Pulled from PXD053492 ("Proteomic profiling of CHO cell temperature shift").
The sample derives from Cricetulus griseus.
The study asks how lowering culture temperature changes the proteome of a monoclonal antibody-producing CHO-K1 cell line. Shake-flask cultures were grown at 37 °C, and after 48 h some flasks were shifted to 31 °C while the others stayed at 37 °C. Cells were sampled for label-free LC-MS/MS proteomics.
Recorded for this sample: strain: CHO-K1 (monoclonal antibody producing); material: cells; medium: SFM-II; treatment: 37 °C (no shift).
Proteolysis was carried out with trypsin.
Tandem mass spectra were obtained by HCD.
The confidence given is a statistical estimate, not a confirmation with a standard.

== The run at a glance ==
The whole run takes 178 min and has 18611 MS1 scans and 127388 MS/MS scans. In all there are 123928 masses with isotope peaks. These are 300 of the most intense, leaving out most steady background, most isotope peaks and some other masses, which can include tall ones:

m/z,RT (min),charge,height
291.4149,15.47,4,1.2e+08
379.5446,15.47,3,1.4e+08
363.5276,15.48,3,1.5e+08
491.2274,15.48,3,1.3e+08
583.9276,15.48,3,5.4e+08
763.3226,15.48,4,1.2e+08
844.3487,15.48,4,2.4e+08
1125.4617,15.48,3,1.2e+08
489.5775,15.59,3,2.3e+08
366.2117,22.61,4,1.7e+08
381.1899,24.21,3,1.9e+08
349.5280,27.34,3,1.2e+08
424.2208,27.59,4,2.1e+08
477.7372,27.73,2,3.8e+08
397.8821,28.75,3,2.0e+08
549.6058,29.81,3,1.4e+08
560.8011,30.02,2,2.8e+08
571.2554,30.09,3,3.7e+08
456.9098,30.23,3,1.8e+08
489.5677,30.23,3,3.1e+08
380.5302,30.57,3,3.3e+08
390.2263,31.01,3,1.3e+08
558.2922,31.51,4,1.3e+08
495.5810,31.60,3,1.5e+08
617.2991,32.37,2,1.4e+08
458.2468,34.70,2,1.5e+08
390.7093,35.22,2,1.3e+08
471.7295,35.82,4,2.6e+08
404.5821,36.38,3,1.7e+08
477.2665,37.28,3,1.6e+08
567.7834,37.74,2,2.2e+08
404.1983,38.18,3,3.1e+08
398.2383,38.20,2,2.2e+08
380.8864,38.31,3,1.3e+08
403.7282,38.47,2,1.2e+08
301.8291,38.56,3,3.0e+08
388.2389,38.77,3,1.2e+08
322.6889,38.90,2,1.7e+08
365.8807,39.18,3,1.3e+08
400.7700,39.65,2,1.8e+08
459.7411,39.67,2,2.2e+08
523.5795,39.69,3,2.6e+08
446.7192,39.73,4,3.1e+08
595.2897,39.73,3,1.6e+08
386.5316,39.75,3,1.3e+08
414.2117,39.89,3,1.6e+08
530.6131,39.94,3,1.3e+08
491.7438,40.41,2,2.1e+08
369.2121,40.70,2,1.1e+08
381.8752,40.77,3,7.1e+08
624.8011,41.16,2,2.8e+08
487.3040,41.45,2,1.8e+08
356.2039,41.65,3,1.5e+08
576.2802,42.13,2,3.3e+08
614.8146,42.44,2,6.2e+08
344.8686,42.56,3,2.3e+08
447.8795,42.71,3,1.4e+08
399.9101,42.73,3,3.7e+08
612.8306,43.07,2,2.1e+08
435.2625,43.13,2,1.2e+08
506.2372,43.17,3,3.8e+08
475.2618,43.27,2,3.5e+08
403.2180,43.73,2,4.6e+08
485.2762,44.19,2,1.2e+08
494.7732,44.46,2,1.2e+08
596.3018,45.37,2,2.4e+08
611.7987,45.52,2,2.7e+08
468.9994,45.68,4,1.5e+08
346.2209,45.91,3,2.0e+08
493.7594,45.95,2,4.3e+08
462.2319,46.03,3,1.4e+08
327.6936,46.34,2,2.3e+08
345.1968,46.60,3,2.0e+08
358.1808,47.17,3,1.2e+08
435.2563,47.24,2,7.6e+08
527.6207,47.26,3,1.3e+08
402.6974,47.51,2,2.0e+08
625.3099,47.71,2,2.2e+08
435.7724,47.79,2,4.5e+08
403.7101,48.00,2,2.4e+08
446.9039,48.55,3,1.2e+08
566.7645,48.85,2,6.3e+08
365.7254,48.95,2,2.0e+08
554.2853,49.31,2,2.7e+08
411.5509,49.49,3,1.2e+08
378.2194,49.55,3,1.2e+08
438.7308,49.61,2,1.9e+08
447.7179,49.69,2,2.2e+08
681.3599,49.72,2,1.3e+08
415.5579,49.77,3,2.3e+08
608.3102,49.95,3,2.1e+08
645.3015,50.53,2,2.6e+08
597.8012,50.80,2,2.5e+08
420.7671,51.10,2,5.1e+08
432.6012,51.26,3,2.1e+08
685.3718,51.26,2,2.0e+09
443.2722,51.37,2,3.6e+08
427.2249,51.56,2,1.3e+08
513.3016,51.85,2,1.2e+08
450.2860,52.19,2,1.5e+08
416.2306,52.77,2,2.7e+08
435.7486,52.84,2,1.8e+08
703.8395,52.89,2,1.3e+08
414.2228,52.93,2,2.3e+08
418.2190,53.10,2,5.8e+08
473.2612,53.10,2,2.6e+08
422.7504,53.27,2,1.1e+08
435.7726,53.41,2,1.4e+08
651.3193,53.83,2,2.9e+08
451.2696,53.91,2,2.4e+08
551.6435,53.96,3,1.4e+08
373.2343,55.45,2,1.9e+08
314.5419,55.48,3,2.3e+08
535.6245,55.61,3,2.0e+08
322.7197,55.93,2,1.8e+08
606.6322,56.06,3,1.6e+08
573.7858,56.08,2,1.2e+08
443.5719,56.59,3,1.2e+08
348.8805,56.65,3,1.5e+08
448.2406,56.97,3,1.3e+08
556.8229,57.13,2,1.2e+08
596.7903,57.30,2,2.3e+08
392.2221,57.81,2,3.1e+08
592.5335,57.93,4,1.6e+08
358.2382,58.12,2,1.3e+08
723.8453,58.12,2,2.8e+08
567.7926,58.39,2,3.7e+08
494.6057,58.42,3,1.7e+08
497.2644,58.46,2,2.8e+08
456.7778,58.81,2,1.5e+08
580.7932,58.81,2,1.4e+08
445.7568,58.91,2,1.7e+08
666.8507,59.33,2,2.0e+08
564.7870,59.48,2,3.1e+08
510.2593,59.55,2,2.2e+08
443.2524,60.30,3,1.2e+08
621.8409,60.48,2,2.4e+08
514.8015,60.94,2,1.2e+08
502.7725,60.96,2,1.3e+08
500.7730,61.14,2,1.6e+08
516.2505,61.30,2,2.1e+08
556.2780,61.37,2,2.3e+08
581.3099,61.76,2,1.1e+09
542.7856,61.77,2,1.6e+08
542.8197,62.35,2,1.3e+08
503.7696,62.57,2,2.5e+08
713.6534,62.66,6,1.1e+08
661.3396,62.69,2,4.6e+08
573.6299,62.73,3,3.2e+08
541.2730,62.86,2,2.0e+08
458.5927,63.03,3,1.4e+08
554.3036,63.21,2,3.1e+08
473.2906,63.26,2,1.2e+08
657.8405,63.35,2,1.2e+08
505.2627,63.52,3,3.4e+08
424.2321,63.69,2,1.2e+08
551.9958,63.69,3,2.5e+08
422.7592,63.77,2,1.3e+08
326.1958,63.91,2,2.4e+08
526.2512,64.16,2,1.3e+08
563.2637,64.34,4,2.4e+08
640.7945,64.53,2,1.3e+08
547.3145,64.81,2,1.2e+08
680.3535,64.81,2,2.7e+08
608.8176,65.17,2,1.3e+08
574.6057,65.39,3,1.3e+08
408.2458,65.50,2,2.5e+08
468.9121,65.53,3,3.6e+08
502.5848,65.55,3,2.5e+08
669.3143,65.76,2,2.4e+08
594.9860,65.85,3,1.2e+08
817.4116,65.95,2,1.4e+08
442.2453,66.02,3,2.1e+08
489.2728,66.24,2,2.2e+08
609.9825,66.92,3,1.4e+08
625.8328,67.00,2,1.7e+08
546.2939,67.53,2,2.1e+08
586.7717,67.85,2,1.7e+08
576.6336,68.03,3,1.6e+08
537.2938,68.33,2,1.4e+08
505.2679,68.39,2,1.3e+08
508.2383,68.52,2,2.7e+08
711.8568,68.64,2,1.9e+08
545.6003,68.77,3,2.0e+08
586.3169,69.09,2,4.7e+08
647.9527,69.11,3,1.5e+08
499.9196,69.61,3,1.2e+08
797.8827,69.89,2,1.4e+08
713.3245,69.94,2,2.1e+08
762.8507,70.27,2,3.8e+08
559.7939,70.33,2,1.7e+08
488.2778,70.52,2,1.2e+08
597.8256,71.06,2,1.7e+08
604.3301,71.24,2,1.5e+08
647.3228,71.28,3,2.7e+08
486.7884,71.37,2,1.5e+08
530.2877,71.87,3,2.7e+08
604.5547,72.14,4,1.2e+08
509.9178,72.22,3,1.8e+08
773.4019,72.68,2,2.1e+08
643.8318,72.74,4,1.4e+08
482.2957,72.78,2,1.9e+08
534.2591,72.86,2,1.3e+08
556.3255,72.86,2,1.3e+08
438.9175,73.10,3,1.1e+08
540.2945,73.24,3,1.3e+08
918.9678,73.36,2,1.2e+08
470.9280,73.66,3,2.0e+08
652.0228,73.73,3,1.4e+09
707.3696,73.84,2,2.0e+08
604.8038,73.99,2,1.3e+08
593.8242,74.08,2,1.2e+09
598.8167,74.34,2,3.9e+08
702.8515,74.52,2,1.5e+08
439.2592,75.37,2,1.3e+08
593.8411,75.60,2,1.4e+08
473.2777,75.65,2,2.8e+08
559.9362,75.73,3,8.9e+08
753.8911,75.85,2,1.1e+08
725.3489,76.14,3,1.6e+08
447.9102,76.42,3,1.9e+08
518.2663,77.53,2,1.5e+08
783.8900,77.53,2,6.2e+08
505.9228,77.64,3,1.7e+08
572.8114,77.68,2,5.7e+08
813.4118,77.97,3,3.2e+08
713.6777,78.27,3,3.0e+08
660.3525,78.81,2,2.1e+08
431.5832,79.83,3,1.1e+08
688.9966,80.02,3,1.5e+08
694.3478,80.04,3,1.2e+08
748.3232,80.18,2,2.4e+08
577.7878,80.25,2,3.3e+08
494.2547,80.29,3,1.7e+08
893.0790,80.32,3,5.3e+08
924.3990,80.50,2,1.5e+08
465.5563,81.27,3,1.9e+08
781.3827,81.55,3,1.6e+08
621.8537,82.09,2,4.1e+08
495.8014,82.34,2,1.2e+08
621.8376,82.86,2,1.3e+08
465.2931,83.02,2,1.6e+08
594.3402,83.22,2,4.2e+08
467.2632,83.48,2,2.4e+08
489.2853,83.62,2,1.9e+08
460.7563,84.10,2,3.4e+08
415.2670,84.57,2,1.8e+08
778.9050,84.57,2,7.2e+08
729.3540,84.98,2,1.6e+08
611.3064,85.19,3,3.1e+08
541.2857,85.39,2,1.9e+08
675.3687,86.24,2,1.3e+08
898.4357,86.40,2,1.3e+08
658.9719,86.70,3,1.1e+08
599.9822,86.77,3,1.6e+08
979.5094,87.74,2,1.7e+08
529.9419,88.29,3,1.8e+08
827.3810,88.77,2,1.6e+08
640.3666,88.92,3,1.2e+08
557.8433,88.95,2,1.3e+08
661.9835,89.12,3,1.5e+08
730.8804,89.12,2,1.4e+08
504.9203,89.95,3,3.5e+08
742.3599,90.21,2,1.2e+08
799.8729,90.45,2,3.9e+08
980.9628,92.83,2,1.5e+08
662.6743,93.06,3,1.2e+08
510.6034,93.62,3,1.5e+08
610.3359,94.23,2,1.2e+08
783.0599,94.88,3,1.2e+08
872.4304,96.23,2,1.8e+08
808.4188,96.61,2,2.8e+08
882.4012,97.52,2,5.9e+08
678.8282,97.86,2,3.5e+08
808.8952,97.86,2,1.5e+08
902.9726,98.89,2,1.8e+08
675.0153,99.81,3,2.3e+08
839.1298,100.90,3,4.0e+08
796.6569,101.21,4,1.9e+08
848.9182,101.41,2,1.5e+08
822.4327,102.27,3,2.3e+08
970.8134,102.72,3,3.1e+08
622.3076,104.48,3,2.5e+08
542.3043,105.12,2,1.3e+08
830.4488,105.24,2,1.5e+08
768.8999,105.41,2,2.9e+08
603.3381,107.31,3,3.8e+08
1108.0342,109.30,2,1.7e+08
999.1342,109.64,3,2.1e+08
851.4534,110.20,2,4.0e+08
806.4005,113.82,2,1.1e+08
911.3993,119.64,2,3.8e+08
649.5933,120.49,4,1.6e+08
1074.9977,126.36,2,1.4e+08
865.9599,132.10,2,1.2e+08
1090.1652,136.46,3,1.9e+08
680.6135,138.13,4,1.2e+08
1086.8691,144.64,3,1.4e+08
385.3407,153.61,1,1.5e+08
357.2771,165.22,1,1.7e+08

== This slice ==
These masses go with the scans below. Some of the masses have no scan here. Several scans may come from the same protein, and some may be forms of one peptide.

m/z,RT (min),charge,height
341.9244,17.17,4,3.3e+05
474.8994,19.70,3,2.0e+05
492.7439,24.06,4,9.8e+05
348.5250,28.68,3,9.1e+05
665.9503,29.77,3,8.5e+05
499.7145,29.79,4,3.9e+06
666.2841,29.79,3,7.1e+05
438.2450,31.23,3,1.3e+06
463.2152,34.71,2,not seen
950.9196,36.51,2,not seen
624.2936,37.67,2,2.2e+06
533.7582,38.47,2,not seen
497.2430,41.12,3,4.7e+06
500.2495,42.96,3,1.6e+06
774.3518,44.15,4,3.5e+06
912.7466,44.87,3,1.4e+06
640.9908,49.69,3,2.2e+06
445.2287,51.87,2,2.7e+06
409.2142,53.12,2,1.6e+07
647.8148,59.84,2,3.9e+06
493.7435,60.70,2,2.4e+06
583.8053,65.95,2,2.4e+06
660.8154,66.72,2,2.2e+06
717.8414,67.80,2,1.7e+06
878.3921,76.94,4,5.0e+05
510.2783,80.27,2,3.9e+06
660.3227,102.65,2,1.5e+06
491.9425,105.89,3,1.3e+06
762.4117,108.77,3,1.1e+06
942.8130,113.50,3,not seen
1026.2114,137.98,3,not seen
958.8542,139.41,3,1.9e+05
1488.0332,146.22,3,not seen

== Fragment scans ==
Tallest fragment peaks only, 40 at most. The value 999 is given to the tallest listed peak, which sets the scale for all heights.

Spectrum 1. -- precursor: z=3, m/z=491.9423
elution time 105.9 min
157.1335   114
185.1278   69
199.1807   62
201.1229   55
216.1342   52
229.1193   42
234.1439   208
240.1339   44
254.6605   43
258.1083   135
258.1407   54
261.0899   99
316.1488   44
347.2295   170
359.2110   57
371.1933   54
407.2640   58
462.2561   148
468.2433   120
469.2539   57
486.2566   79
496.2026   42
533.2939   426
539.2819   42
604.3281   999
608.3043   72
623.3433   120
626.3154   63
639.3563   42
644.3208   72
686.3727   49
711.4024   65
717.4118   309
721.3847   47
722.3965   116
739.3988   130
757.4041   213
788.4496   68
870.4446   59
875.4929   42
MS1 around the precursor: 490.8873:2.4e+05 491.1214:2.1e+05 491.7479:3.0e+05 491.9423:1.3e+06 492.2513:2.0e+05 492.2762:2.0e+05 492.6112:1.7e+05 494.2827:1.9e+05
Annotation: 234.14: y2, 347.23: y3, 462.26: y4, 533.29: y5, 604.33: y6, 717.41: y7, 359.21: y7^2+, 788.45: y8, 875.49: y9, 258.14: b2, 486.26: b4, 686.37: b6, 757.40: b7, 216.13: y2-18, 240.13: b2-18, 468.24: b4-18, 739.40: b7-18, 157.13: int(AI-28), 185.13: int(AI), 201.12: int(LS), 229.12: int(DI), 258.11: int(AAD), 316.15: int(DLS), 371.19: int(IAAD)
Interpretation: EKDILSAIAADLSK, probability 0.99

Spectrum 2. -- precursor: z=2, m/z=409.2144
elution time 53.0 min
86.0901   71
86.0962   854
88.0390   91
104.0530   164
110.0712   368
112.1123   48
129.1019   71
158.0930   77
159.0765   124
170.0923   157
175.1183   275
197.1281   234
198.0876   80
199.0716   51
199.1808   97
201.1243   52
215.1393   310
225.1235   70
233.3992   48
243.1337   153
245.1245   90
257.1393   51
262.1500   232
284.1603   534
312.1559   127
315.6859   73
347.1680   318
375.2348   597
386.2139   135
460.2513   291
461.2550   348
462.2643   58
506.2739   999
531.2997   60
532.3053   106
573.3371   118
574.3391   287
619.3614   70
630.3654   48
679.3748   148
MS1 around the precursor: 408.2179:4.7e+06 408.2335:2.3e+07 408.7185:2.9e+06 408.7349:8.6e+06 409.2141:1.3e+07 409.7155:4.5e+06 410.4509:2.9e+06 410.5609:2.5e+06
Annotation: 175.12: y1, 262.15: y2, 506.27: y4, 619.36: y5, 199.07: b2, 312.16: b3, 158.09: y1-17, 245.12: y2-17, 284.16: a3, 201.12: int(SL), 86.10: L/I immonium
Interpretation: [-17.0265]-QSLFPSR, probability 0.35

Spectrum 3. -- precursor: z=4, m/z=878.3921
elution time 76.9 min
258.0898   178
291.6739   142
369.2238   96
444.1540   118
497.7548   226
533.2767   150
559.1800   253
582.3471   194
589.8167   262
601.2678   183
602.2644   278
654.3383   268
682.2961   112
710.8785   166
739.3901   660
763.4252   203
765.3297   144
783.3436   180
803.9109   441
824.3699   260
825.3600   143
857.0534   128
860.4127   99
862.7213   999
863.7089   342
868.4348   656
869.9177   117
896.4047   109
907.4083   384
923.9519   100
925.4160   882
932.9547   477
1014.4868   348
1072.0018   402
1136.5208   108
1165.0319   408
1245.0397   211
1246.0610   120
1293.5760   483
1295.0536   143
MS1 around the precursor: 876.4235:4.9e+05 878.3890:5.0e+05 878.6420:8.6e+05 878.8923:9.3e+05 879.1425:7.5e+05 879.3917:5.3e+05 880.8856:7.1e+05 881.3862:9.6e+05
Annotation: 369.22: y3, 582.35: y5, 291.67: y5^2+, 497.75: y9^2+, 533.28: y10^2+, 589.82: y11^2+, 654.34: y12^2+, 710.88: y13^2+, 739.39: y14^2+, 803.91: y15^2+, 868.43: y16^2+, 932.95: y17^2+, 1014.49: y18^2+, 1072.00: y19^2+, 1136.52: y20^2+, 1165.03: y21^2+, 1245.04: y22^2+, 1293.58: y23^2+, 862.72: y23^3+, 896.40: y24^3+, 824.37: b8, 925.42: b9, 923.95: y17-18^2+, 907.41: b9-18, 258.09: int(PC[+57.0215]), 444.15: int(PC[+57.0215]GE), 559.18: int(PC[+57.0215]GED), 682.30: int(PSHC[+57.0215]SL)
Interpretation: AAPSHC[+57.0215]SLTPC[+57.0215]GEDYEEEGLELAPEADGRPPR, probability 0.99

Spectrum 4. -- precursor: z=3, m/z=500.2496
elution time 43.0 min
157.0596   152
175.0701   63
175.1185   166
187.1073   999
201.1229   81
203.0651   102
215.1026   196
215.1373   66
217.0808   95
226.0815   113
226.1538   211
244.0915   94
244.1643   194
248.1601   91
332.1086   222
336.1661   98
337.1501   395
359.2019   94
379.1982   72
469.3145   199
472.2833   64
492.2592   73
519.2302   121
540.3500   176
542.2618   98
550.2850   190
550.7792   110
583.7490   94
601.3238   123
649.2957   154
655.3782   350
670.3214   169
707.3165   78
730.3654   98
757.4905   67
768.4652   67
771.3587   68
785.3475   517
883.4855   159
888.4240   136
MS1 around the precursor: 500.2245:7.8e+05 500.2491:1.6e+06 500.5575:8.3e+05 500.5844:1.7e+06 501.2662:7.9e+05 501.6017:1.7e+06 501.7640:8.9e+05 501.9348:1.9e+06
Annotation: 244.16: y2, 469.31: y4, 540.35: y5, 655.38: y6, 768.47: y7, 883.49: y8, 550.29: y10^2+, 244.09: b2, 226.15: y2-18, 226.08: b2-18, 332.11: int(TDD)
Interpretation: ENGVTDDLDAPKPK, probability 0.99

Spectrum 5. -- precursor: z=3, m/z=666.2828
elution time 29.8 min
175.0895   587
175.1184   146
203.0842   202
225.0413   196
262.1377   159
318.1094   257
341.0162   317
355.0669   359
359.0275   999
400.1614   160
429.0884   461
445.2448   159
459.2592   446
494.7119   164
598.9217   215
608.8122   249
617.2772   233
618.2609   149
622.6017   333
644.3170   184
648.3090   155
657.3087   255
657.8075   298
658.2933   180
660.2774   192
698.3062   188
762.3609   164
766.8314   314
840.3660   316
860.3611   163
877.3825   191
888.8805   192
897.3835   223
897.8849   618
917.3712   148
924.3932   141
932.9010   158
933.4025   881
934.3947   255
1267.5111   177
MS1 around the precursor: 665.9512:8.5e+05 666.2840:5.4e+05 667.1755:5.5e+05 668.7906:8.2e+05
Annotation: nothing assigned
Interpretation: unassigned

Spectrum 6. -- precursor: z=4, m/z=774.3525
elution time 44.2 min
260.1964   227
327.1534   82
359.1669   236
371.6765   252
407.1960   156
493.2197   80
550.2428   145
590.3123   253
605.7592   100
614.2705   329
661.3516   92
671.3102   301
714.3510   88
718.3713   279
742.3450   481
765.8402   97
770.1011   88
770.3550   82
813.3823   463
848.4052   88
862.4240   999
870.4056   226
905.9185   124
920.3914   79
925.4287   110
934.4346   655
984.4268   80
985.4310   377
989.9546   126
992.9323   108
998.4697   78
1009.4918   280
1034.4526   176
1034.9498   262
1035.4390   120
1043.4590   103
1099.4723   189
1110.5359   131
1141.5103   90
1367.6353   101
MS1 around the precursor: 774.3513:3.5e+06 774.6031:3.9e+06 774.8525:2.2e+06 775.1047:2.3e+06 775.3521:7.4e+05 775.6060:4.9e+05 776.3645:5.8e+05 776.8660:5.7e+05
Annotation: 260.20: y2, 590.31: y5, 661.35: y6, 718.37: y7, 862.42: y9, 1009.49: y10, 1110.54: y11, 1367.64: y13, 848.41: y16^2+, 905.92: y17^2+, 934.43: y18^2+, 998.47: y19^2+, 1141.51: y22^2+, 359.17: b3, 671.31: b6, 742.35: b7, 371.68: b7^2+, 813.38: b8, 407.20: b8^2+, 870.41: b9, 985.43: b10, 493.22: b10^2+, 1099.47: b11, 550.24: b11^2+, 614.27: b12^2+, 992.93: b19^2+, 1043.46: b20^2+, 925.43: y18-18^2+, 989.95: y19-17^2+, 327.15: b6-18^2+, 605.76: b12-17^2+, 920.39: b18-17^2+, 984.43: b19-17^2+, 1034.45: b20-18^2+, 1034.95: b20-17^2+, 714.35: a7, 770.10: prec-17^4+, 770.36: prec-17^4+ iso1
Interpretation: DSRPSQAAGDNQGDEAKEQTFSGGASQDIK, probability 0.99

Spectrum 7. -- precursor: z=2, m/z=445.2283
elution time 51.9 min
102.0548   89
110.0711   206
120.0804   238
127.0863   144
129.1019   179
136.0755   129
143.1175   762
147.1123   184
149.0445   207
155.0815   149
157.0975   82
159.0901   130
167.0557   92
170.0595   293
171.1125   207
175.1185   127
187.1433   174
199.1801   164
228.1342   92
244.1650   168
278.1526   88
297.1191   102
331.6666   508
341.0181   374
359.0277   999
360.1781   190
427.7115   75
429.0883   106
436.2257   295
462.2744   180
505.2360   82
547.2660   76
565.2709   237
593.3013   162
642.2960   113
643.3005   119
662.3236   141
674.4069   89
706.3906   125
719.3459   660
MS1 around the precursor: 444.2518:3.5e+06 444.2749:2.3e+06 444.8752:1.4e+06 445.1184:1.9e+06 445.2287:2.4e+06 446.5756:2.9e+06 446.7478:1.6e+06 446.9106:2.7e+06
Annotation: 175.12: y1, 436.23: y3, 565.27: y4, 662.32: y5, 331.67: y5^2+, 719.35: y6, 360.18: y6^2+, 171.11: b2, 228.13: b3, 547.27: y4-18, 143.12: a2, 127.09: int(GP-28), 155.08: int(GP), 102.05: E immonium, 120.08: F immonium
Interpretation: GLGPENFR, probability 0.99

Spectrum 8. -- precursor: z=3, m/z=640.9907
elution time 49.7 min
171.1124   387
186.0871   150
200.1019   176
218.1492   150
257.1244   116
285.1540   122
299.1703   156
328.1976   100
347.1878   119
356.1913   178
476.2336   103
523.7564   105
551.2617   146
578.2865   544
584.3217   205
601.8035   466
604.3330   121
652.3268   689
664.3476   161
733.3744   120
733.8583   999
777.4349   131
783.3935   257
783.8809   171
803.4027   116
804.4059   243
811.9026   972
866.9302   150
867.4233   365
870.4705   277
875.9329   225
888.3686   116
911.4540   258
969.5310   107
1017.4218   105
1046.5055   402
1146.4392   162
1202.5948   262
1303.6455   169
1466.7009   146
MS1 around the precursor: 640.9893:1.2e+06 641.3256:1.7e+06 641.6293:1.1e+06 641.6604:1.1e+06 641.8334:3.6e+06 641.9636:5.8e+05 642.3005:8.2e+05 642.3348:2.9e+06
Annotation: 347.19: y3, 476.23: y4, 604.33: y5, 733.37: y6, 804.41: y7, 1046.51: y9, 523.76: y9^2+, 1202.59: y11, 601.80: y11^2+, 1303.65: y12, 652.33: y12^2+, 1466.70: y13, 733.86: y13^2+, 783.39: y14^2+, 811.90: y15^2+, 875.93: y16^2+, 911.45: y17^2+, 171.11: b2, 299.17: b3, 356.19: b4, 866.93: y16-18^2+, 867.42: y16-17^2+, 328.20: a4, 186.09: int(QG), 200.10: int(AQ), 257.12: int(AQG), 285.15: int(QGV)
Interpretation: VAQGVYTGVNQAEKEAEK, probability 0.99

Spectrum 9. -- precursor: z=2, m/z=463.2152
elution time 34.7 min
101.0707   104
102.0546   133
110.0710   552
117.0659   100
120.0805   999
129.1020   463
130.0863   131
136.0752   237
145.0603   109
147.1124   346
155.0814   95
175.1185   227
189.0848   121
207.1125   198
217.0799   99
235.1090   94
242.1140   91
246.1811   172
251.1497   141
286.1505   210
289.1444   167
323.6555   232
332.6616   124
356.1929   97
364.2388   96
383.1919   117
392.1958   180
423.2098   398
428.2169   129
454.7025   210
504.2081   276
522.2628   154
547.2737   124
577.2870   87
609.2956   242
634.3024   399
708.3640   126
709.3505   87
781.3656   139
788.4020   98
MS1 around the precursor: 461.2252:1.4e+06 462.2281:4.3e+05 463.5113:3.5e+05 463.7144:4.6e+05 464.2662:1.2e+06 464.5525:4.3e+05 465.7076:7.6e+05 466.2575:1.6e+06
Annotation: 147.11: y1, 246.18: y2, 547.27: y5, 634.30: y6, 781.37: y7, 145.06: b2, 129.10: y1-18, 130.09: y1-17, 117.07: a2, 454.70: prec-17^2+, 120.08: F immonium
Interpretation: GSFSDADVK, probability 0.99

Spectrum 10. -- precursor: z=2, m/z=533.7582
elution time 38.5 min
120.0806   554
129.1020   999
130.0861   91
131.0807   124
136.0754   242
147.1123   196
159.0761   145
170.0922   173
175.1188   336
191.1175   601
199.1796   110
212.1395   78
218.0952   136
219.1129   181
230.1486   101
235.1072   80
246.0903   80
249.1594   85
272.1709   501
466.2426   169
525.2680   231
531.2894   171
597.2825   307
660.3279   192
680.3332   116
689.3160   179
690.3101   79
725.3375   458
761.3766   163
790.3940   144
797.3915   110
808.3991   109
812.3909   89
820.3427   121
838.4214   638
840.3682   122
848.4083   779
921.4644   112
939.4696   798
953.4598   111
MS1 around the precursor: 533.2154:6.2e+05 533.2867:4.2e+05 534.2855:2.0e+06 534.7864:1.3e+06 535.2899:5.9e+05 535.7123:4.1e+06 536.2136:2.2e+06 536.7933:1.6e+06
Annotation: 175.12: y1, 531.29: y4, 660.33: y5, 761.38: y6, 848.41: y7, 219.11: b2, 191.12: a2, 120.08: F immonium
Interpretation: AFSTEVQER, probability 0.99
Probable second peptide in the scan: KTIQMGSFR [z=2] - 230.15: b2, 466.24: y4, 597.28: y5, 725.34: y6, 838.42: y7, 939.47: y8

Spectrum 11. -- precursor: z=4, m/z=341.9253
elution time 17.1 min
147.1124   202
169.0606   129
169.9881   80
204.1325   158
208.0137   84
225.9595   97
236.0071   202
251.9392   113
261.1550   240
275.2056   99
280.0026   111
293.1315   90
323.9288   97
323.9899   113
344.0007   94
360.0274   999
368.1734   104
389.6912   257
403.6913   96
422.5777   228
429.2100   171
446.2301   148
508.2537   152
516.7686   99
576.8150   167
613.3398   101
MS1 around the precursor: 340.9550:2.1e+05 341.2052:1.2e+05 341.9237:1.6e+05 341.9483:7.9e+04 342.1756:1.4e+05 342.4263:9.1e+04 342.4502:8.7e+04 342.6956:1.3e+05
Annotation: 147.11: y1, 204.13: y2, 261.16: y3, 446.23: y5, 516.77: y11^2+, 368.17: b7^2+, 403.69: b8^2+, 429.21: y5-17, 613.34: y7-17, 508.25: y11-17^2+
Interpretation: FGQGAHHALGQGGK, probability 0.99

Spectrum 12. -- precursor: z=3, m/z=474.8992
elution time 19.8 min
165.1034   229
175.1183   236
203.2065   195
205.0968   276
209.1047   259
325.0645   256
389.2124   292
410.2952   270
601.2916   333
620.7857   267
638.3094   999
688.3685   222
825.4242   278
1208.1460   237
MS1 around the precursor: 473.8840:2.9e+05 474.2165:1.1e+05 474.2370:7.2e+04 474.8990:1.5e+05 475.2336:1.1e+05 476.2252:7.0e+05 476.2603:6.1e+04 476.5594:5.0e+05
Annotation: 389.21: y4, 688.37: y7, 825.42: y8, 638.31: y13^2+, 205.10: b2, 601.29: y12-17^2+, 209.10: int(AH)
Interpretation: FGQGAHHALDQGGK, probability 0.90

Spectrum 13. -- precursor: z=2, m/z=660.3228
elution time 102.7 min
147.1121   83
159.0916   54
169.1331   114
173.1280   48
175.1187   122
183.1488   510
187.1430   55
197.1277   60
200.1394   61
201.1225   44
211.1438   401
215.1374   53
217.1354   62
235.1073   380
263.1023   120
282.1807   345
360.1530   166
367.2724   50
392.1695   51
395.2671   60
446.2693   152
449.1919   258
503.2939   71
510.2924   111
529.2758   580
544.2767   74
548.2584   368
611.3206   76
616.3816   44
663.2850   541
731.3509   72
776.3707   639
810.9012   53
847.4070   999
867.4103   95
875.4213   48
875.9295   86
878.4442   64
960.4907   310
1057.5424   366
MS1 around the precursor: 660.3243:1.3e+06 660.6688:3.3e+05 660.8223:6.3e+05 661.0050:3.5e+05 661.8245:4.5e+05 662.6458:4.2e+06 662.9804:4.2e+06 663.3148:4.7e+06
Annotation: 175.12: y1, 392.17: y3, 449.19: y4, 548.26: y5, 663.29: y6, 776.37: y7, 847.41: y8, 960.49: y9, 1057.54: y10, 529.28: y10^2+, 263.10: b2, 360.15: b3, 544.28: b5, 235.11: a2, 183.15: int(PL-28), 211.14: int(PL), 282.18: int(PLA), 395.27: int(PLAL), 510.29: int(PLALD)
Interpretation: DFPLALDVGC[+57.0215]GR, probability 0.99

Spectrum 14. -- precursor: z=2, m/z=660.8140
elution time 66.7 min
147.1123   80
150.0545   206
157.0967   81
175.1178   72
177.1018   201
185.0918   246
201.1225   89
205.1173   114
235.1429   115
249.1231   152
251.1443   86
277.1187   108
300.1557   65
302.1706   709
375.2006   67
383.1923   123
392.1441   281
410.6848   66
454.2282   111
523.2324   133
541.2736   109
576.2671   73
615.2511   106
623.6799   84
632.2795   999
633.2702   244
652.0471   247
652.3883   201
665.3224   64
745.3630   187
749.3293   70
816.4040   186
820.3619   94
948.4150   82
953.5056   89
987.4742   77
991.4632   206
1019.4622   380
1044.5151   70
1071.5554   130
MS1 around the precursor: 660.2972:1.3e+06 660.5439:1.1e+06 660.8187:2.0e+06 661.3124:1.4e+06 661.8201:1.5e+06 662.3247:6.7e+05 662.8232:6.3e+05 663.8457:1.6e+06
Annotation: 147.11: y1, 987.47: y9, 177.10: a2
Interpretation: GFEGGSETFVYK, probability 0.60

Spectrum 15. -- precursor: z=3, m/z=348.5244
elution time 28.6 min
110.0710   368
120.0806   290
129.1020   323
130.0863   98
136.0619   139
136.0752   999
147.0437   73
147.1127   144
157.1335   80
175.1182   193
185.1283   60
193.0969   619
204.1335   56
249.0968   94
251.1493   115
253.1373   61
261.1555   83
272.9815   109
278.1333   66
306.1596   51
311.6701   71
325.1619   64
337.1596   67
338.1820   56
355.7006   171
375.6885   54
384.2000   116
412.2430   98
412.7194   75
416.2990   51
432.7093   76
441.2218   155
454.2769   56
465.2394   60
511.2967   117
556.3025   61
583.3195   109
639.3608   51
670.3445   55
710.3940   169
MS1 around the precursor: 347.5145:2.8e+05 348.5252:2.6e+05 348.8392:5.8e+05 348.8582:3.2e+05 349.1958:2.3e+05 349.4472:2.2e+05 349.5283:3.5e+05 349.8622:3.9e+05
Annotation: 147.11: y1, 261.16: y2, 511.30: y4, 639.36: y5, 710.39: y6, 355.70: y6^2+, 412.24: y7^2+, 129.10: y1-18, 130.09: y1-17, 311.67: y5-17^2+, 193.10: a2, 157.13: int(IA-28), 185.13: int(IA), 251.15: int(HL), 337.16: int(AQH), 110.07: H immonium, 136.08: Y immonium
Interpretation: GYIAQHLNK, probability 0.99

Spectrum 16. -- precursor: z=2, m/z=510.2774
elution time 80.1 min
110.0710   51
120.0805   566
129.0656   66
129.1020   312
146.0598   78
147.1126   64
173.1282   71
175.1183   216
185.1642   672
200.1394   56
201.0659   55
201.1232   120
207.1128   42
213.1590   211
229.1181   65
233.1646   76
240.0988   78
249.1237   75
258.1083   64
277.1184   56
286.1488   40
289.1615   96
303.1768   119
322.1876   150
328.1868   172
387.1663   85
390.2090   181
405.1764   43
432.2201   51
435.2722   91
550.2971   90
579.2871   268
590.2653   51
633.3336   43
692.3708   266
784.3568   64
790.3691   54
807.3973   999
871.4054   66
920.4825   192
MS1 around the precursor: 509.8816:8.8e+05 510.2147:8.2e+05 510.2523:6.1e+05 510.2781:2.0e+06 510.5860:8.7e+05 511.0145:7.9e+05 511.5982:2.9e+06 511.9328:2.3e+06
Annotation: 175.12: y1, 303.18: y2, 432.22: y3, 579.29: y4, 692.37: y5, 807.40: y6, 920.48: y7, 213.16: b2, 328.19: b3, 286.15: y2-17, 790.37: y6-17, 185.16: a2, 201.12: int(LD-28), 229.12: int(LD), 240.10: int(EQ-18), 249.12: int(FE-28), 258.11: int(EQ), 277.12: int(FE), 387.17: int(FEQ-18), 405.18: int(FEQ), 120.08: F immonium
Interpretation: VLDIFEQR, probability 0.99

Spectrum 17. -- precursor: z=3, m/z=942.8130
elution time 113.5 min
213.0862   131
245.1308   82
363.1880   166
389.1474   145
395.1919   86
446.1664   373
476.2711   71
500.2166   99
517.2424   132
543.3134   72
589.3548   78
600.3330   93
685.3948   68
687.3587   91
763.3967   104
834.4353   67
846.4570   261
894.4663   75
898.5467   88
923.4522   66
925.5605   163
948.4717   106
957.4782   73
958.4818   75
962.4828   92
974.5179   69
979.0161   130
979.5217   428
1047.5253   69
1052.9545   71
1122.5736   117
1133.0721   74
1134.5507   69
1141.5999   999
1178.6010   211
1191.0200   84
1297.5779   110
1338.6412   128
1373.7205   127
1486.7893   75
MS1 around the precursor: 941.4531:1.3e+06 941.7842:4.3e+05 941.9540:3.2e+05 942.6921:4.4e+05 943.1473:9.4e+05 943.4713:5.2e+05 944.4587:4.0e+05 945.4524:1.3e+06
Annotation: 363.19: y3, 476.27: y4, 589.35: y5, 846.46: y8, 974.52: y9, 1178.60: y11, 1338.64: y12, 923.45: y17^2+, 245.13: b2, 979.52: b8, 1373.72: b12, 687.36: b12^2+, 1486.79: b13, 957.48: y9-17, 395.19: int(EPPA), 958.48: y9-17 iso1
Interpretation: LMILIHEEPPAELC[+57.0215]GFQGAELLSEK selected as M+2, probability 0.90

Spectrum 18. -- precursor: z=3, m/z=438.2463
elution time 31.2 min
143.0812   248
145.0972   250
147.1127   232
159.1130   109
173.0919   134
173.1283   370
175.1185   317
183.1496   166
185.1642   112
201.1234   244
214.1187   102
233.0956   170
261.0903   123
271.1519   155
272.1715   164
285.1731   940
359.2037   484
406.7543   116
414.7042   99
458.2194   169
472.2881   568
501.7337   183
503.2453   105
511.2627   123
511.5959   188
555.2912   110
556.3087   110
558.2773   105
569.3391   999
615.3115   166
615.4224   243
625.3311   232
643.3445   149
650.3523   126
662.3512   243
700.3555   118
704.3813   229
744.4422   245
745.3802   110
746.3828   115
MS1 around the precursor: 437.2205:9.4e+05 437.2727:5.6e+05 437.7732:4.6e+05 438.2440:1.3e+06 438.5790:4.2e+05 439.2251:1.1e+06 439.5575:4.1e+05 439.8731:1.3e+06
Annotation: 175.12: y1, 272.17: y2, 359.20: y3, 472.29: y4, 569.34: y5, 285.17: y5^2+, 143.08: b2, 556.31: b6, 643.34: b7, 625.33: b7-18, 173.13: int(LS-28), 201.12: int(LS)
Interpretation: AAVKGESTPLSPR, probability 0.99

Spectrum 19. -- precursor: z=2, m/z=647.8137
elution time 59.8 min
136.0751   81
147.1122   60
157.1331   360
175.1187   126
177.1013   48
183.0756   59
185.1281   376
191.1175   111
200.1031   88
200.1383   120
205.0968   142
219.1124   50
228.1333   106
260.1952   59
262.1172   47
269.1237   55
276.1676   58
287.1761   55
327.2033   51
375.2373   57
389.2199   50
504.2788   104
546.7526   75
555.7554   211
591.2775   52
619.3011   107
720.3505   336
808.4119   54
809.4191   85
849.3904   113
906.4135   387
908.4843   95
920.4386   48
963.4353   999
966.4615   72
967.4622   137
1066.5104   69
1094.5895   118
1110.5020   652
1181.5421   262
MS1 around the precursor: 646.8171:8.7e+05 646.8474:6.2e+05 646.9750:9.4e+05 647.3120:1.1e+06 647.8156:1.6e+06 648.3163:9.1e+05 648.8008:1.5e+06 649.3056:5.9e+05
Annotation: 175.12: y1, 276.17: y2, 375.24: y3, 504.28: y4, 619.30: y5, 720.35: y6, 849.39: y7, 906.41: y8, 963.44: y9, 1110.50: y10, 555.76: y10^2+, 1181.54: y11, 591.28: y11^2+, 185.13: b2, 389.22: b4, 546.75: y10-18^2+, 157.13: a2, 177.10: int(FG-28), 191.12: int(AF-28), 205.10: int(FG), 219.11: int(AF), 262.12: int(FGG)
Interpretation: IAFGGETDEVTR, probability 0.99

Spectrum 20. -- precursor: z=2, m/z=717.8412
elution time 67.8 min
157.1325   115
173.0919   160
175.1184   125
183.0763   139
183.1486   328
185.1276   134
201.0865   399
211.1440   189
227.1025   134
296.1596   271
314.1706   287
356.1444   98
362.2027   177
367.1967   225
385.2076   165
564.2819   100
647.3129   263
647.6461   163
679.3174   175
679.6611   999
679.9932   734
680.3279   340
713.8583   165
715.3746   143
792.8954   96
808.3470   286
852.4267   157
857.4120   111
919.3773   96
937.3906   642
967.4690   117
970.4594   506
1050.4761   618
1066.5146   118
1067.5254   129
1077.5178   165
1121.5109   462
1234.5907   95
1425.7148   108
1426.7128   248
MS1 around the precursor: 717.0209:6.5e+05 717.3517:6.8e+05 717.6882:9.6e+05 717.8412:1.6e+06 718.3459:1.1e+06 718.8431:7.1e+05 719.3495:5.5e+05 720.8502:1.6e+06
Annotation: 362.20: y3, 564.28: y5, 808.35: y7, 937.39: y8, 1050.48: y9, 1121.51: y10, 1234.59: y11, 201.09: b2, 314.17: b3, 385.21: b4, 919.38: y8-18, 183.08: b2-18, 296.16: b3-18, 367.20: b4-18, 173.09: a2, 157.13: int(AL-28), 185.13: int(AL)
Interpretation: EALALEEDMASQK, probability 0.99

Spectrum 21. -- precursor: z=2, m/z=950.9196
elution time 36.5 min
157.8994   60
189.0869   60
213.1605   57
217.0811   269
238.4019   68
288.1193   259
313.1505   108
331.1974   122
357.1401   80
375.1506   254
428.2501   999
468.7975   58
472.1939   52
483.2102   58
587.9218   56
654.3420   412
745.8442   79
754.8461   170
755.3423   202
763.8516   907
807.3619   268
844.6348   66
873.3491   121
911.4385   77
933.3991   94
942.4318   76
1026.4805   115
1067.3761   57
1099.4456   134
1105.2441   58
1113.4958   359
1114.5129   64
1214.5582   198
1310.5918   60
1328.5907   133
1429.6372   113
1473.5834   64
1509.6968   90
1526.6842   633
Annotation: 331.20: y3, 428.25: y4, 654.34: y6, 911.44: y8, 1026.48: y9, 1113.50: y10, 1214.56: y11, 1328.59: y12, 1429.64: y13, 1526.68: y14, 763.85: y14^2+, 807.36: y15^2+, 217.08: b2, 288.12: b3, 375.15: b4, 1473.58: b14, 1310.59: y12-18, 1509.70: y14-17, 754.85: y14-18^2+, 755.34: y14-17^2+, 357.14: b4-18, 189.09: a2, 313.15: int(PTN)
Interpretation: SEASPTNTSDEQPEPPSK, probability 0.99

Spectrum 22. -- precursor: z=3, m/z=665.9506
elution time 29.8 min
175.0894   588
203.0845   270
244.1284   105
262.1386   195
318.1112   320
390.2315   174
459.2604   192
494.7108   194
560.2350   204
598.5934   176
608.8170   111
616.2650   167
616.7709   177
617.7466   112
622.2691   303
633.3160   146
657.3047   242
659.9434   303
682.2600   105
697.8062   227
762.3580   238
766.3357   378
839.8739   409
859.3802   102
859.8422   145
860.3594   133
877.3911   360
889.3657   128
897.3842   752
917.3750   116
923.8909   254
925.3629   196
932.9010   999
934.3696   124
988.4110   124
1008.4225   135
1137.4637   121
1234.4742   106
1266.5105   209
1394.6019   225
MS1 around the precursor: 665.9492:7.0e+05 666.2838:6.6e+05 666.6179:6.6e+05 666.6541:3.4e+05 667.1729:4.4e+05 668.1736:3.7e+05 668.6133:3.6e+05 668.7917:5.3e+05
Annotation: 262.14: y2, 390.23: y3, 633.32: y5, 762.36: y6, 877.39: y7, 1008.42: y8, 1137.46: y9, 1266.51: y10, 1394.60: y11, 697.81: y11^2+, 766.34: y12^2+, 839.87: y13^2+, 897.38: y14^2+, 598.59: y14^3+, 932.90: y15^2+, 622.27: y15^3+, 203.08: b2, 318.11: b3, 859.38: b7, 988.41: b8, 494.71: b8^2+, 560.24: b9^2+, 1234.47: b10, 617.75: b10^2+, 682.26: b11^2+, 925.36: b15^2+, 244.13: y2-18, 860.36: y7-17, 923.89: y15-18^2+, 175.09: a2, 659.94: prec-18^3+
Interpretation: MADFHKEEMDEQDKDK, probability 0.99

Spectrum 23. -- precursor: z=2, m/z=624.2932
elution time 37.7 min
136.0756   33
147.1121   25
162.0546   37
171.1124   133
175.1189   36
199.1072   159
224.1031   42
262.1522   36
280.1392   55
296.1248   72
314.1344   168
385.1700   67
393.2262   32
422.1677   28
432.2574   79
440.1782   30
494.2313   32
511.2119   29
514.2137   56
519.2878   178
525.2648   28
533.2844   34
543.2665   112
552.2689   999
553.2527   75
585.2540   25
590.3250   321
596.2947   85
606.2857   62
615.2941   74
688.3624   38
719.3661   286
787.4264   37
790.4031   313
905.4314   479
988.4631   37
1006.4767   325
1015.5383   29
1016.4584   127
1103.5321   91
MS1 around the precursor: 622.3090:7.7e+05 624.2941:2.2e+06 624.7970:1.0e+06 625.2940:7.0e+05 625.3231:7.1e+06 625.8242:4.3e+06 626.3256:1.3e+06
Annotation: 175.12: y1, 262.15: y2, 432.26: y4, 519.29: y5, 590.33: y6, 719.37: y7, 790.40: y8, 905.43: y9, 1006.48: y10, 1103.53: y11, 552.27: y11^2+, 988.46: y10-18, 543.27: y11-18^2+, 224.10: b3-18, 440.18: b5-18, 511.21: b6-18, 615.29: prec-18^2+, 171.11: int(GL), 199.11: int(PT), 296.12: int(PTD-18), 314.13: int(PTD), 385.17: int(PTDA), 514.21: int(PTDAE), 585.25: int(PTDAEA)
Interpretation: GSPTDAEASGLSR, probability 0.99

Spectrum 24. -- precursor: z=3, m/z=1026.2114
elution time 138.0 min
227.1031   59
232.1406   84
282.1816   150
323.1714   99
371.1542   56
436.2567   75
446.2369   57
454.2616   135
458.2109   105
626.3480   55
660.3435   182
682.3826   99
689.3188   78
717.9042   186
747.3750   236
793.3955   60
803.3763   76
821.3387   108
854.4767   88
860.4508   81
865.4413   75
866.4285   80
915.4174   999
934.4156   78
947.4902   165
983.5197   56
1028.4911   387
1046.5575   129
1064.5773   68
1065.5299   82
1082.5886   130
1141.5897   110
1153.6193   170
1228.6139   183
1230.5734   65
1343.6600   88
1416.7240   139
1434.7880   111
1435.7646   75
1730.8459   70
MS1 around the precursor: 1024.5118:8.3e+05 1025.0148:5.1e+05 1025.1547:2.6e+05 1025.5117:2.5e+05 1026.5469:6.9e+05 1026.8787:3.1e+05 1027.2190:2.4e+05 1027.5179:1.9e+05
Annotation: 232.14: y2, 446.24: y4, 689.32: y7, 915.42: y9, 458.21: y9^2+, 1028.49: y10, 1141.59: y11, 1228.61: y12, 854.48: b8, 983.52: b9, 1082.59: b10, 1153.62: b11, 1434.79: b14, 1064.58: b10-18, 227.10: int(PE), 282.18: int(API)
Interpretation: LVTSGPWLEVAPIALSDVSIIPEGADVDGR, probability 0.90

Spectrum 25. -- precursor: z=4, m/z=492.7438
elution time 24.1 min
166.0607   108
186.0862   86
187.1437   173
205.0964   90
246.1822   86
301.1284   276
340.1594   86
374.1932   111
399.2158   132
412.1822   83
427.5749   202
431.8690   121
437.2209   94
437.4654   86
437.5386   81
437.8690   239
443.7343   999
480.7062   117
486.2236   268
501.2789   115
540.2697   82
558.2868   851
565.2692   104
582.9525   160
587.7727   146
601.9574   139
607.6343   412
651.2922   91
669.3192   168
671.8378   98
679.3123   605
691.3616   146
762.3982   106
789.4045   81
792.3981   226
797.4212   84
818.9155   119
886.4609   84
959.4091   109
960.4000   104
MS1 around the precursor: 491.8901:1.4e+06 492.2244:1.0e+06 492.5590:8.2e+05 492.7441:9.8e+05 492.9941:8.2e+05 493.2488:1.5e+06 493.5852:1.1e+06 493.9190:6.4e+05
Annotation: 691.36: y6, 762.40: y7, 671.84: y12^2+, 607.63: y17^3+, 205.10: b2, 437.22: y8-17^2+
Interpretation: FGQGVHHTVDQAGKETEK, probability 0.90
Probable second peptide in the scan: IHNAENIQPGEQK [z=3] - 558.29: y5, 565.27: b5, 679.31: b6, 792.40: b7

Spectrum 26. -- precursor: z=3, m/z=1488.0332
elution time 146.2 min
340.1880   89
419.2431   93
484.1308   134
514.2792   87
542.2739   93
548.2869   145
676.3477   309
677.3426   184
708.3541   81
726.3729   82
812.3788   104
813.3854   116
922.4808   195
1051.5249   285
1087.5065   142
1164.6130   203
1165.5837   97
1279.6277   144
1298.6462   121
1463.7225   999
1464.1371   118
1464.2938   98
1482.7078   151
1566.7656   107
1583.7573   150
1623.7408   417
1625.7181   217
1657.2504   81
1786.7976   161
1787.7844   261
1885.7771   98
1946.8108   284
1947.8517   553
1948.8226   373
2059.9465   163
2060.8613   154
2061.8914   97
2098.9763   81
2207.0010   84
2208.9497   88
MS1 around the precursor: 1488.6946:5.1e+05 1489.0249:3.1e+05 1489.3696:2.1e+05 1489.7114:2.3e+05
Annotation: 419.24: y3, 548.29: y4, 676.35: y5, 922.48: y7, 1051.52: y8, 1164.61: y9, 1279.63: y10, 1463.72: y12, 1623.74: y13, 812.38: y13^2+, 1786.80: y14, 1946.81: y15, 2059.95: y16, 2207.00: y17, 542.27: b5, 1087.51: b10, 1482.71: b14, 1583.76: b15, 726.37: b7-18, 1566.77: b15-17, 340.19: int(PEI), 484.13: int(C[+57.0215]YC[+57.0215])
Interpretation: ELEGITTLDDPLGQTPEIFDAFIC[+57.0215]YC[+57.0215]PSDIEFVQEMIR, probability 0.90

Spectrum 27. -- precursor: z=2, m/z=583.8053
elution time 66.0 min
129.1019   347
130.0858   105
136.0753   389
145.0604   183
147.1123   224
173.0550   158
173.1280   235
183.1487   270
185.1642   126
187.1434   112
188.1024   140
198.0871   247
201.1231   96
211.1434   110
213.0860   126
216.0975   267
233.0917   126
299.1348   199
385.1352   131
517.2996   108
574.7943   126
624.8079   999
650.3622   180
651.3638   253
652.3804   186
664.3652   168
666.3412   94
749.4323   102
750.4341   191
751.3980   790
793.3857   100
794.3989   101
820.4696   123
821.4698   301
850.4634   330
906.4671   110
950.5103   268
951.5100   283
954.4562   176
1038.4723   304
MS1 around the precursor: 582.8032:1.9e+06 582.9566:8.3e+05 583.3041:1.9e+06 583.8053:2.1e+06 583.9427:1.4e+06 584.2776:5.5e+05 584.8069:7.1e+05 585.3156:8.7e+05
Annotation: 147.11: y1, 517.30: y5, 664.37: y6, 751.40: y7, 850.46: y8, 951.51: y9, 145.06: b2, 216.10: b3, 129.10: y1-18, 130.09: y1-17, 201.12: y2-17, 198.09: b3-18, 299.13: b4-18, 188.10: a3, 574.79: prec-18^2+
Interpretation: GSATVSFGELAK, probability 0.99

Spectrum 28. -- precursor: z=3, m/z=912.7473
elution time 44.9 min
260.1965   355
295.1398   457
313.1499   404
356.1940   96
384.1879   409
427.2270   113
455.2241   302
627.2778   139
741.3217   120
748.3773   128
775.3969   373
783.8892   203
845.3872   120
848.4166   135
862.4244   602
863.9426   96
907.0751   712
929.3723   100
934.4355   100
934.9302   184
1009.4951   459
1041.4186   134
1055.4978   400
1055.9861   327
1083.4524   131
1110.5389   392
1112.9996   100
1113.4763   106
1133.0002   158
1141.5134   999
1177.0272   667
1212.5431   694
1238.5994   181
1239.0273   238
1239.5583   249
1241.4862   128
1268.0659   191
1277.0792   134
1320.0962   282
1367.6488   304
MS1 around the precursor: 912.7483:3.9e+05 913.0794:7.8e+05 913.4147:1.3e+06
Compared with scan 6, the neutral mass is about 358.16 Da lighter. The peaks in common include scan 6's y2, y9, y10, y11, y13, y16^2+, y18^2+ and y22^2+. Shifted by that mass: that scan's b6 to 313.15 (b3 here), b7 to 384.19 (b4 here), b8 to 455.22 (b5 here), b10 to 627.28 (b7 here), b11 to 741.32 (b8 here).
Annotation: 260.20: y2, 775.40: y8, 862.42: y9, 1009.50: y10, 1110.54: y11, 1238.60: y12, 1367.65: y13, 748.38: y14^2+, 783.89: y15^2+, 848.42: y16^2+, 934.44: y18^2+, 1055.50: y20^2+, 1113.00: y21^2+, 1141.51: y22^2+, 1177.03: y23^2+, 1212.54: y24^2+, 1320.10: y26^2+, 313.15: b3, 384.19: b4, 455.22: b5, 627.28: b7, 741.32: b8, 1041.42: b11, 1241.49: b13, 1239.03: b25^2+, 845.39: y9-17, 1133.00: y22-17^2+, 1268.07: y25-17^2+, 295.14: b3-18, 356.19: a4, 427.23: a5, 907.08: prec-17^3+, 934.93: y18^2+ iso1
Interpretation: PSQAAGDNQGDEAKEQTFSGGASQDIK, probability 0.99

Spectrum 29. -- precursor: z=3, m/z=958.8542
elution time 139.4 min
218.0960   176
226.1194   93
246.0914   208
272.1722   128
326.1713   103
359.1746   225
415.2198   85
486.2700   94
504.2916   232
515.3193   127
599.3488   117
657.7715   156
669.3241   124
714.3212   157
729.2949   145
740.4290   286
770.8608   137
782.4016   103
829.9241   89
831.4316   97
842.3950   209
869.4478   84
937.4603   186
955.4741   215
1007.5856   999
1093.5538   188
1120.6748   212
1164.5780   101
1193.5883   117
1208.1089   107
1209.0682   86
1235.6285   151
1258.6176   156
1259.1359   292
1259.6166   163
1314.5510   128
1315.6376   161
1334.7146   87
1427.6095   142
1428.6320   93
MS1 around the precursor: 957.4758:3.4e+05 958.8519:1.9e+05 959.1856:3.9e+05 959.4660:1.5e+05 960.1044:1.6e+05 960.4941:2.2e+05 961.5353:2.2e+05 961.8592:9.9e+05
Annotation: 515.32: y5, 740.43: y7, 1007.59: y10, 504.29: y10^2+, 1120.67: y11, 729.29: b6, 842.40: b7, 955.47: b8, 937.46: b8-18
Interpretation: EEDVQQIISQQLETILPGLPQPVATK, probability 0.90

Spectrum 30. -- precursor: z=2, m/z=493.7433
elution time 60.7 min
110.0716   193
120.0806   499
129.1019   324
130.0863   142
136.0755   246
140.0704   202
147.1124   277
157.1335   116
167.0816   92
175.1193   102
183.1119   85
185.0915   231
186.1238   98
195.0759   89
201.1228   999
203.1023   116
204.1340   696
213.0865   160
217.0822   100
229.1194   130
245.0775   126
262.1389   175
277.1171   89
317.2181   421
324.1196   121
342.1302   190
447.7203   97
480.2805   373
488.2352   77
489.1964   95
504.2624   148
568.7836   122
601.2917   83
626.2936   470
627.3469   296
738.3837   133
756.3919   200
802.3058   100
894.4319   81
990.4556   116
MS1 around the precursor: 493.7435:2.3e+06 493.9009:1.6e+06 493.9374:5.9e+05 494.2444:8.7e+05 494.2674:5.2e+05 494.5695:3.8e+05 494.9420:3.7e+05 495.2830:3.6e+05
Annotation: 147.11: y1, 204.13: y2, 317.22: y3, 480.28: y4, 627.35: y5, 756.39: y6, 129.10: y1-18, 130.09: y1-17, 186.12: y2-18, 738.38: y6-18, 213.09: b2-18, 342.13: b3-18, 489.20: b4-18, 203.10: a2, 277.12: int(EF), 120.08: F immonium, 136.08: Y immonium
Interpretation: ETEFYLGK, probability 0.99

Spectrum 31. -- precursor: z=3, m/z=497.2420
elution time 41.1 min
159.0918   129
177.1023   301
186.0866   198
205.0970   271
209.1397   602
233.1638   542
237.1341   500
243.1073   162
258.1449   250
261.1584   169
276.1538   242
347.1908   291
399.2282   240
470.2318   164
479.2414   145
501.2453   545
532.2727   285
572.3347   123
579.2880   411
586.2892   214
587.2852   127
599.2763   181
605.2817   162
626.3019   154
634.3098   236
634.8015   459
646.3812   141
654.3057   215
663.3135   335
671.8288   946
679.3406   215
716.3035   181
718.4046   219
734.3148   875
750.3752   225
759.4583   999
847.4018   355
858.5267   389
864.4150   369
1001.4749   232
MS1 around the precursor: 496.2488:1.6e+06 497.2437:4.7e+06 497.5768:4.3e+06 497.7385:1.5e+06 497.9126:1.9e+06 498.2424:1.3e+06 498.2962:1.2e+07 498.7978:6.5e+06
Annotation: 276.15: y2, 347.19: y3, 532.27: y5, 679.34: y6, 750.38: y7, 864.42: y8, 1001.47: y9, 501.25: y9^2+, 579.29: y11^2+, 671.83: y13^2+, 205.10: b2, 626.30: b6, 258.14: y2-18, 847.40: y8-17, 634.31: y12-18^2+, 634.80: y12-17^2+, 599.28: b12-17^2+, 663.31: b13-18^2+, 177.10: a2, 186.09: int(GQ), 209.14: int(VH-28), 237.13: int(VH), 243.11: int(GQG)
Interpretation: FGQGVHNAFGQAEK, probability 0.99

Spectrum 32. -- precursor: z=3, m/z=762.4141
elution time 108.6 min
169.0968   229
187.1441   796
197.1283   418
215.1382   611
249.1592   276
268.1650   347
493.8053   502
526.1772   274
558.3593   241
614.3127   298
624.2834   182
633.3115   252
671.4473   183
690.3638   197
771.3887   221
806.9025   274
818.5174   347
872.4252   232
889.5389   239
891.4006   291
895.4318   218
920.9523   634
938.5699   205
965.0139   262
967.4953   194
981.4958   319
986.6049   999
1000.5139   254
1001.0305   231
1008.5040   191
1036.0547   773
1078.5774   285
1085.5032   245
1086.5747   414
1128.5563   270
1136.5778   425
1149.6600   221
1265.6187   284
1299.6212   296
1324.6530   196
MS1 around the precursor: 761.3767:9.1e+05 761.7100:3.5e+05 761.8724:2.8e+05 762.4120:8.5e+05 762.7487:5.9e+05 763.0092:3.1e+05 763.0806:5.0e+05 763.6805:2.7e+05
Annotation: 187.14: y3^2+, 558.36: y5, 671.45: y6, 818.52: y7, 889.54: y8, 986.60: y9, 493.81: y9^2+, 1149.66: y10, 965.01: y17^2+, 1000.51: y18^2+, 1036.05: y19^2+, 1086.57: y20^2+, 215.14: b2, 895.43: b9, 1008.50: b10, 1136.58: b11, 1299.62: b12, 197.13: b2-18, 268.17: b3-18, 169.10: int(PA)
Interpretation: ITAASQEHGLQYPAFIANLIK, probability 0.99

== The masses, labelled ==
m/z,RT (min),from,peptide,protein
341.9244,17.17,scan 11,FGQGAHHALGQGGK,Suprabasin (G3HPT8)
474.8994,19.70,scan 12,FGQGAHHALDQGGK,Suprabasin (G3HPT8)
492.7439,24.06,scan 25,FGQGVHHTVDQAGKETEK,Suprabasin (G3HPT8)
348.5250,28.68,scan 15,GYIAQHLNK,Ndufaf5
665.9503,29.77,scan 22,MADFHKEEMDEQDKDK,Thrap3
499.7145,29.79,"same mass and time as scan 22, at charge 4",MADFHKEEMDEQDKDK,Thrap3
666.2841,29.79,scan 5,unlabelled,-
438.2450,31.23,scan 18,AAVKGESTPLSPR,Rho guanine nucleotide exchange factor 40 (A0A061IP88)
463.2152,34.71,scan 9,GSFSDADVK,Thrap3
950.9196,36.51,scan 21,SEASPTNTSDEQPEPPSK,Odr4
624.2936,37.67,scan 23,GSPTDAEASGLSR,Rho guanine nucleotide exchange factor 40 (A0A061IP88)
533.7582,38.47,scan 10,AFSTEVQER,Rho guanine nucleotide exchange factor 40 (A0A061IP88)
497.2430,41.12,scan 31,FGQGVHNAFGQAEK,Suprabasin (G3HPT8)
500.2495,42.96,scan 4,ENGVTDDLDAPKPK,Ddx50
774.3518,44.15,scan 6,DSRPSQAAGDNQGDEAKEQTFSGGASQDIK,Thrap3
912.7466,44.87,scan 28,PSQAAGDNQGDEAKEQTFSGGASQDIK,Thrap3
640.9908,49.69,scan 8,VAQGVYTGVNQAEKEAEK,Suprabasin (G3HPT8)
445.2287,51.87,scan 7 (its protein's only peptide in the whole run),GLGPENFR,Tmem97 (rests on one peptide)
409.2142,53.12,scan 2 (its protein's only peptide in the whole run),[-17.0265]-QSLFPSR (only a guess),"Pleckstrin-likey domain-containing family G member 1 (G3GU09), if the peptide is right (rests on one peptide)"
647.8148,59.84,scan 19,IAFGGETDEVTR,Aldehyde dehydrogenase (A0A9J7GDZ1)
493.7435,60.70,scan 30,ETEFYLGK,Rpl35a
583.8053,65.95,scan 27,GSATVSFGELAK,Ndufaf5
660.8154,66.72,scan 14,GFEGGSETFVYK (uncertain),"Rho guanine nucleotide exchange factor 40 (A0A061IP88), if the peptide is right"
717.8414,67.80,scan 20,EALALEEDMASQK,Rho guanine nucleotide exchange factor 40 (A0A061IP88)
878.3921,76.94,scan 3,AAPSHC[+57.0215]SLTPC[+57.0215]GEDYEEEGLELAPEADGRPPR,Rho guanine nucleotide exchange factor 40 (A0A061IP88)
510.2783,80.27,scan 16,VLDIFEQR,Rho guanine nucleotide exchange factor 40 (A0A061IP88)
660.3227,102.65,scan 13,DFPLALDVGC[+57.0215]GR,Ndufaf5
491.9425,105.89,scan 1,EKDILSAIAADLSK,Aldehyde dehydrogenase (A0A9J7GDZ1)
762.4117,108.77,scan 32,ITAASQEHGLQYPAFIANLIK,Large ribosomal subunit protein bL20m (A0A061IF57)
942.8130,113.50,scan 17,LMILIHEEPPAELC[+57.0215]GFQGAELLSEK selected as M+2,Rho guanine nucleotide exchange factor 40 (A0A061IP88)
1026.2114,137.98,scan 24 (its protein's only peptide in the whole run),LVTSGPWLEVAPIALSDVSIIPEGADVDGR,Tecpr1 (rests on one peptide)
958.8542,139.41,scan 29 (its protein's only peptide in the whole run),EEDVQQIISQQLETILPGLPQPVATK,Renalase isoform X2 (A0A8C2LZ30) (rests on one peptide)
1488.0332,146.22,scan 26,ELEGITTLDDPLGQTPEIFDAFIC[+57.0215]YC[+57.0215]PSDIEFVQEMIR,Myd88

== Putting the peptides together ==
- Scans 1 and 19: 2 peptides of Aldehyde dehydrogenase (LOC100757658, A0A9J7GDZ1). These scans cover residues 38-51 and 300-311 of its 508 residues.
- Scans 3, 10, 16, 17, 18, 20 and 23: 7 peptides of Rho guanine nucleotide exchange factor 40 (H671_1g2249, A0A061IP88). These scans cover residues 255-267, 386-398, 619-643, 822-830, 836-856 and 998-1029 of its 1522 residues. Scan 14 may belong here too.
- Scans 6, 9, 22 and 28: 4 peptides of Thyroid hormone receptor-associated protein 3 (Thrap3, A0A8C2LF43). These scans cover residues 186-215, 376-384 and 419-434 of its 952 residues.
- Scans 8, 11, 12, 25 and 31: 5 peptides of Suprabasin (I79_012808, G3HPT8). These scans cover residues 177-190, 213-226, 303-316, 415-432 and 487-504 of its 608 residues.
- Scans 13, 15 and 27: 3 peptides of Arginine-hydroxylase NDUFAF5, mitochondrial (Ndufaf5, G3HX55). These scans cover residues 90-110 and 323-334 of its 345 residues.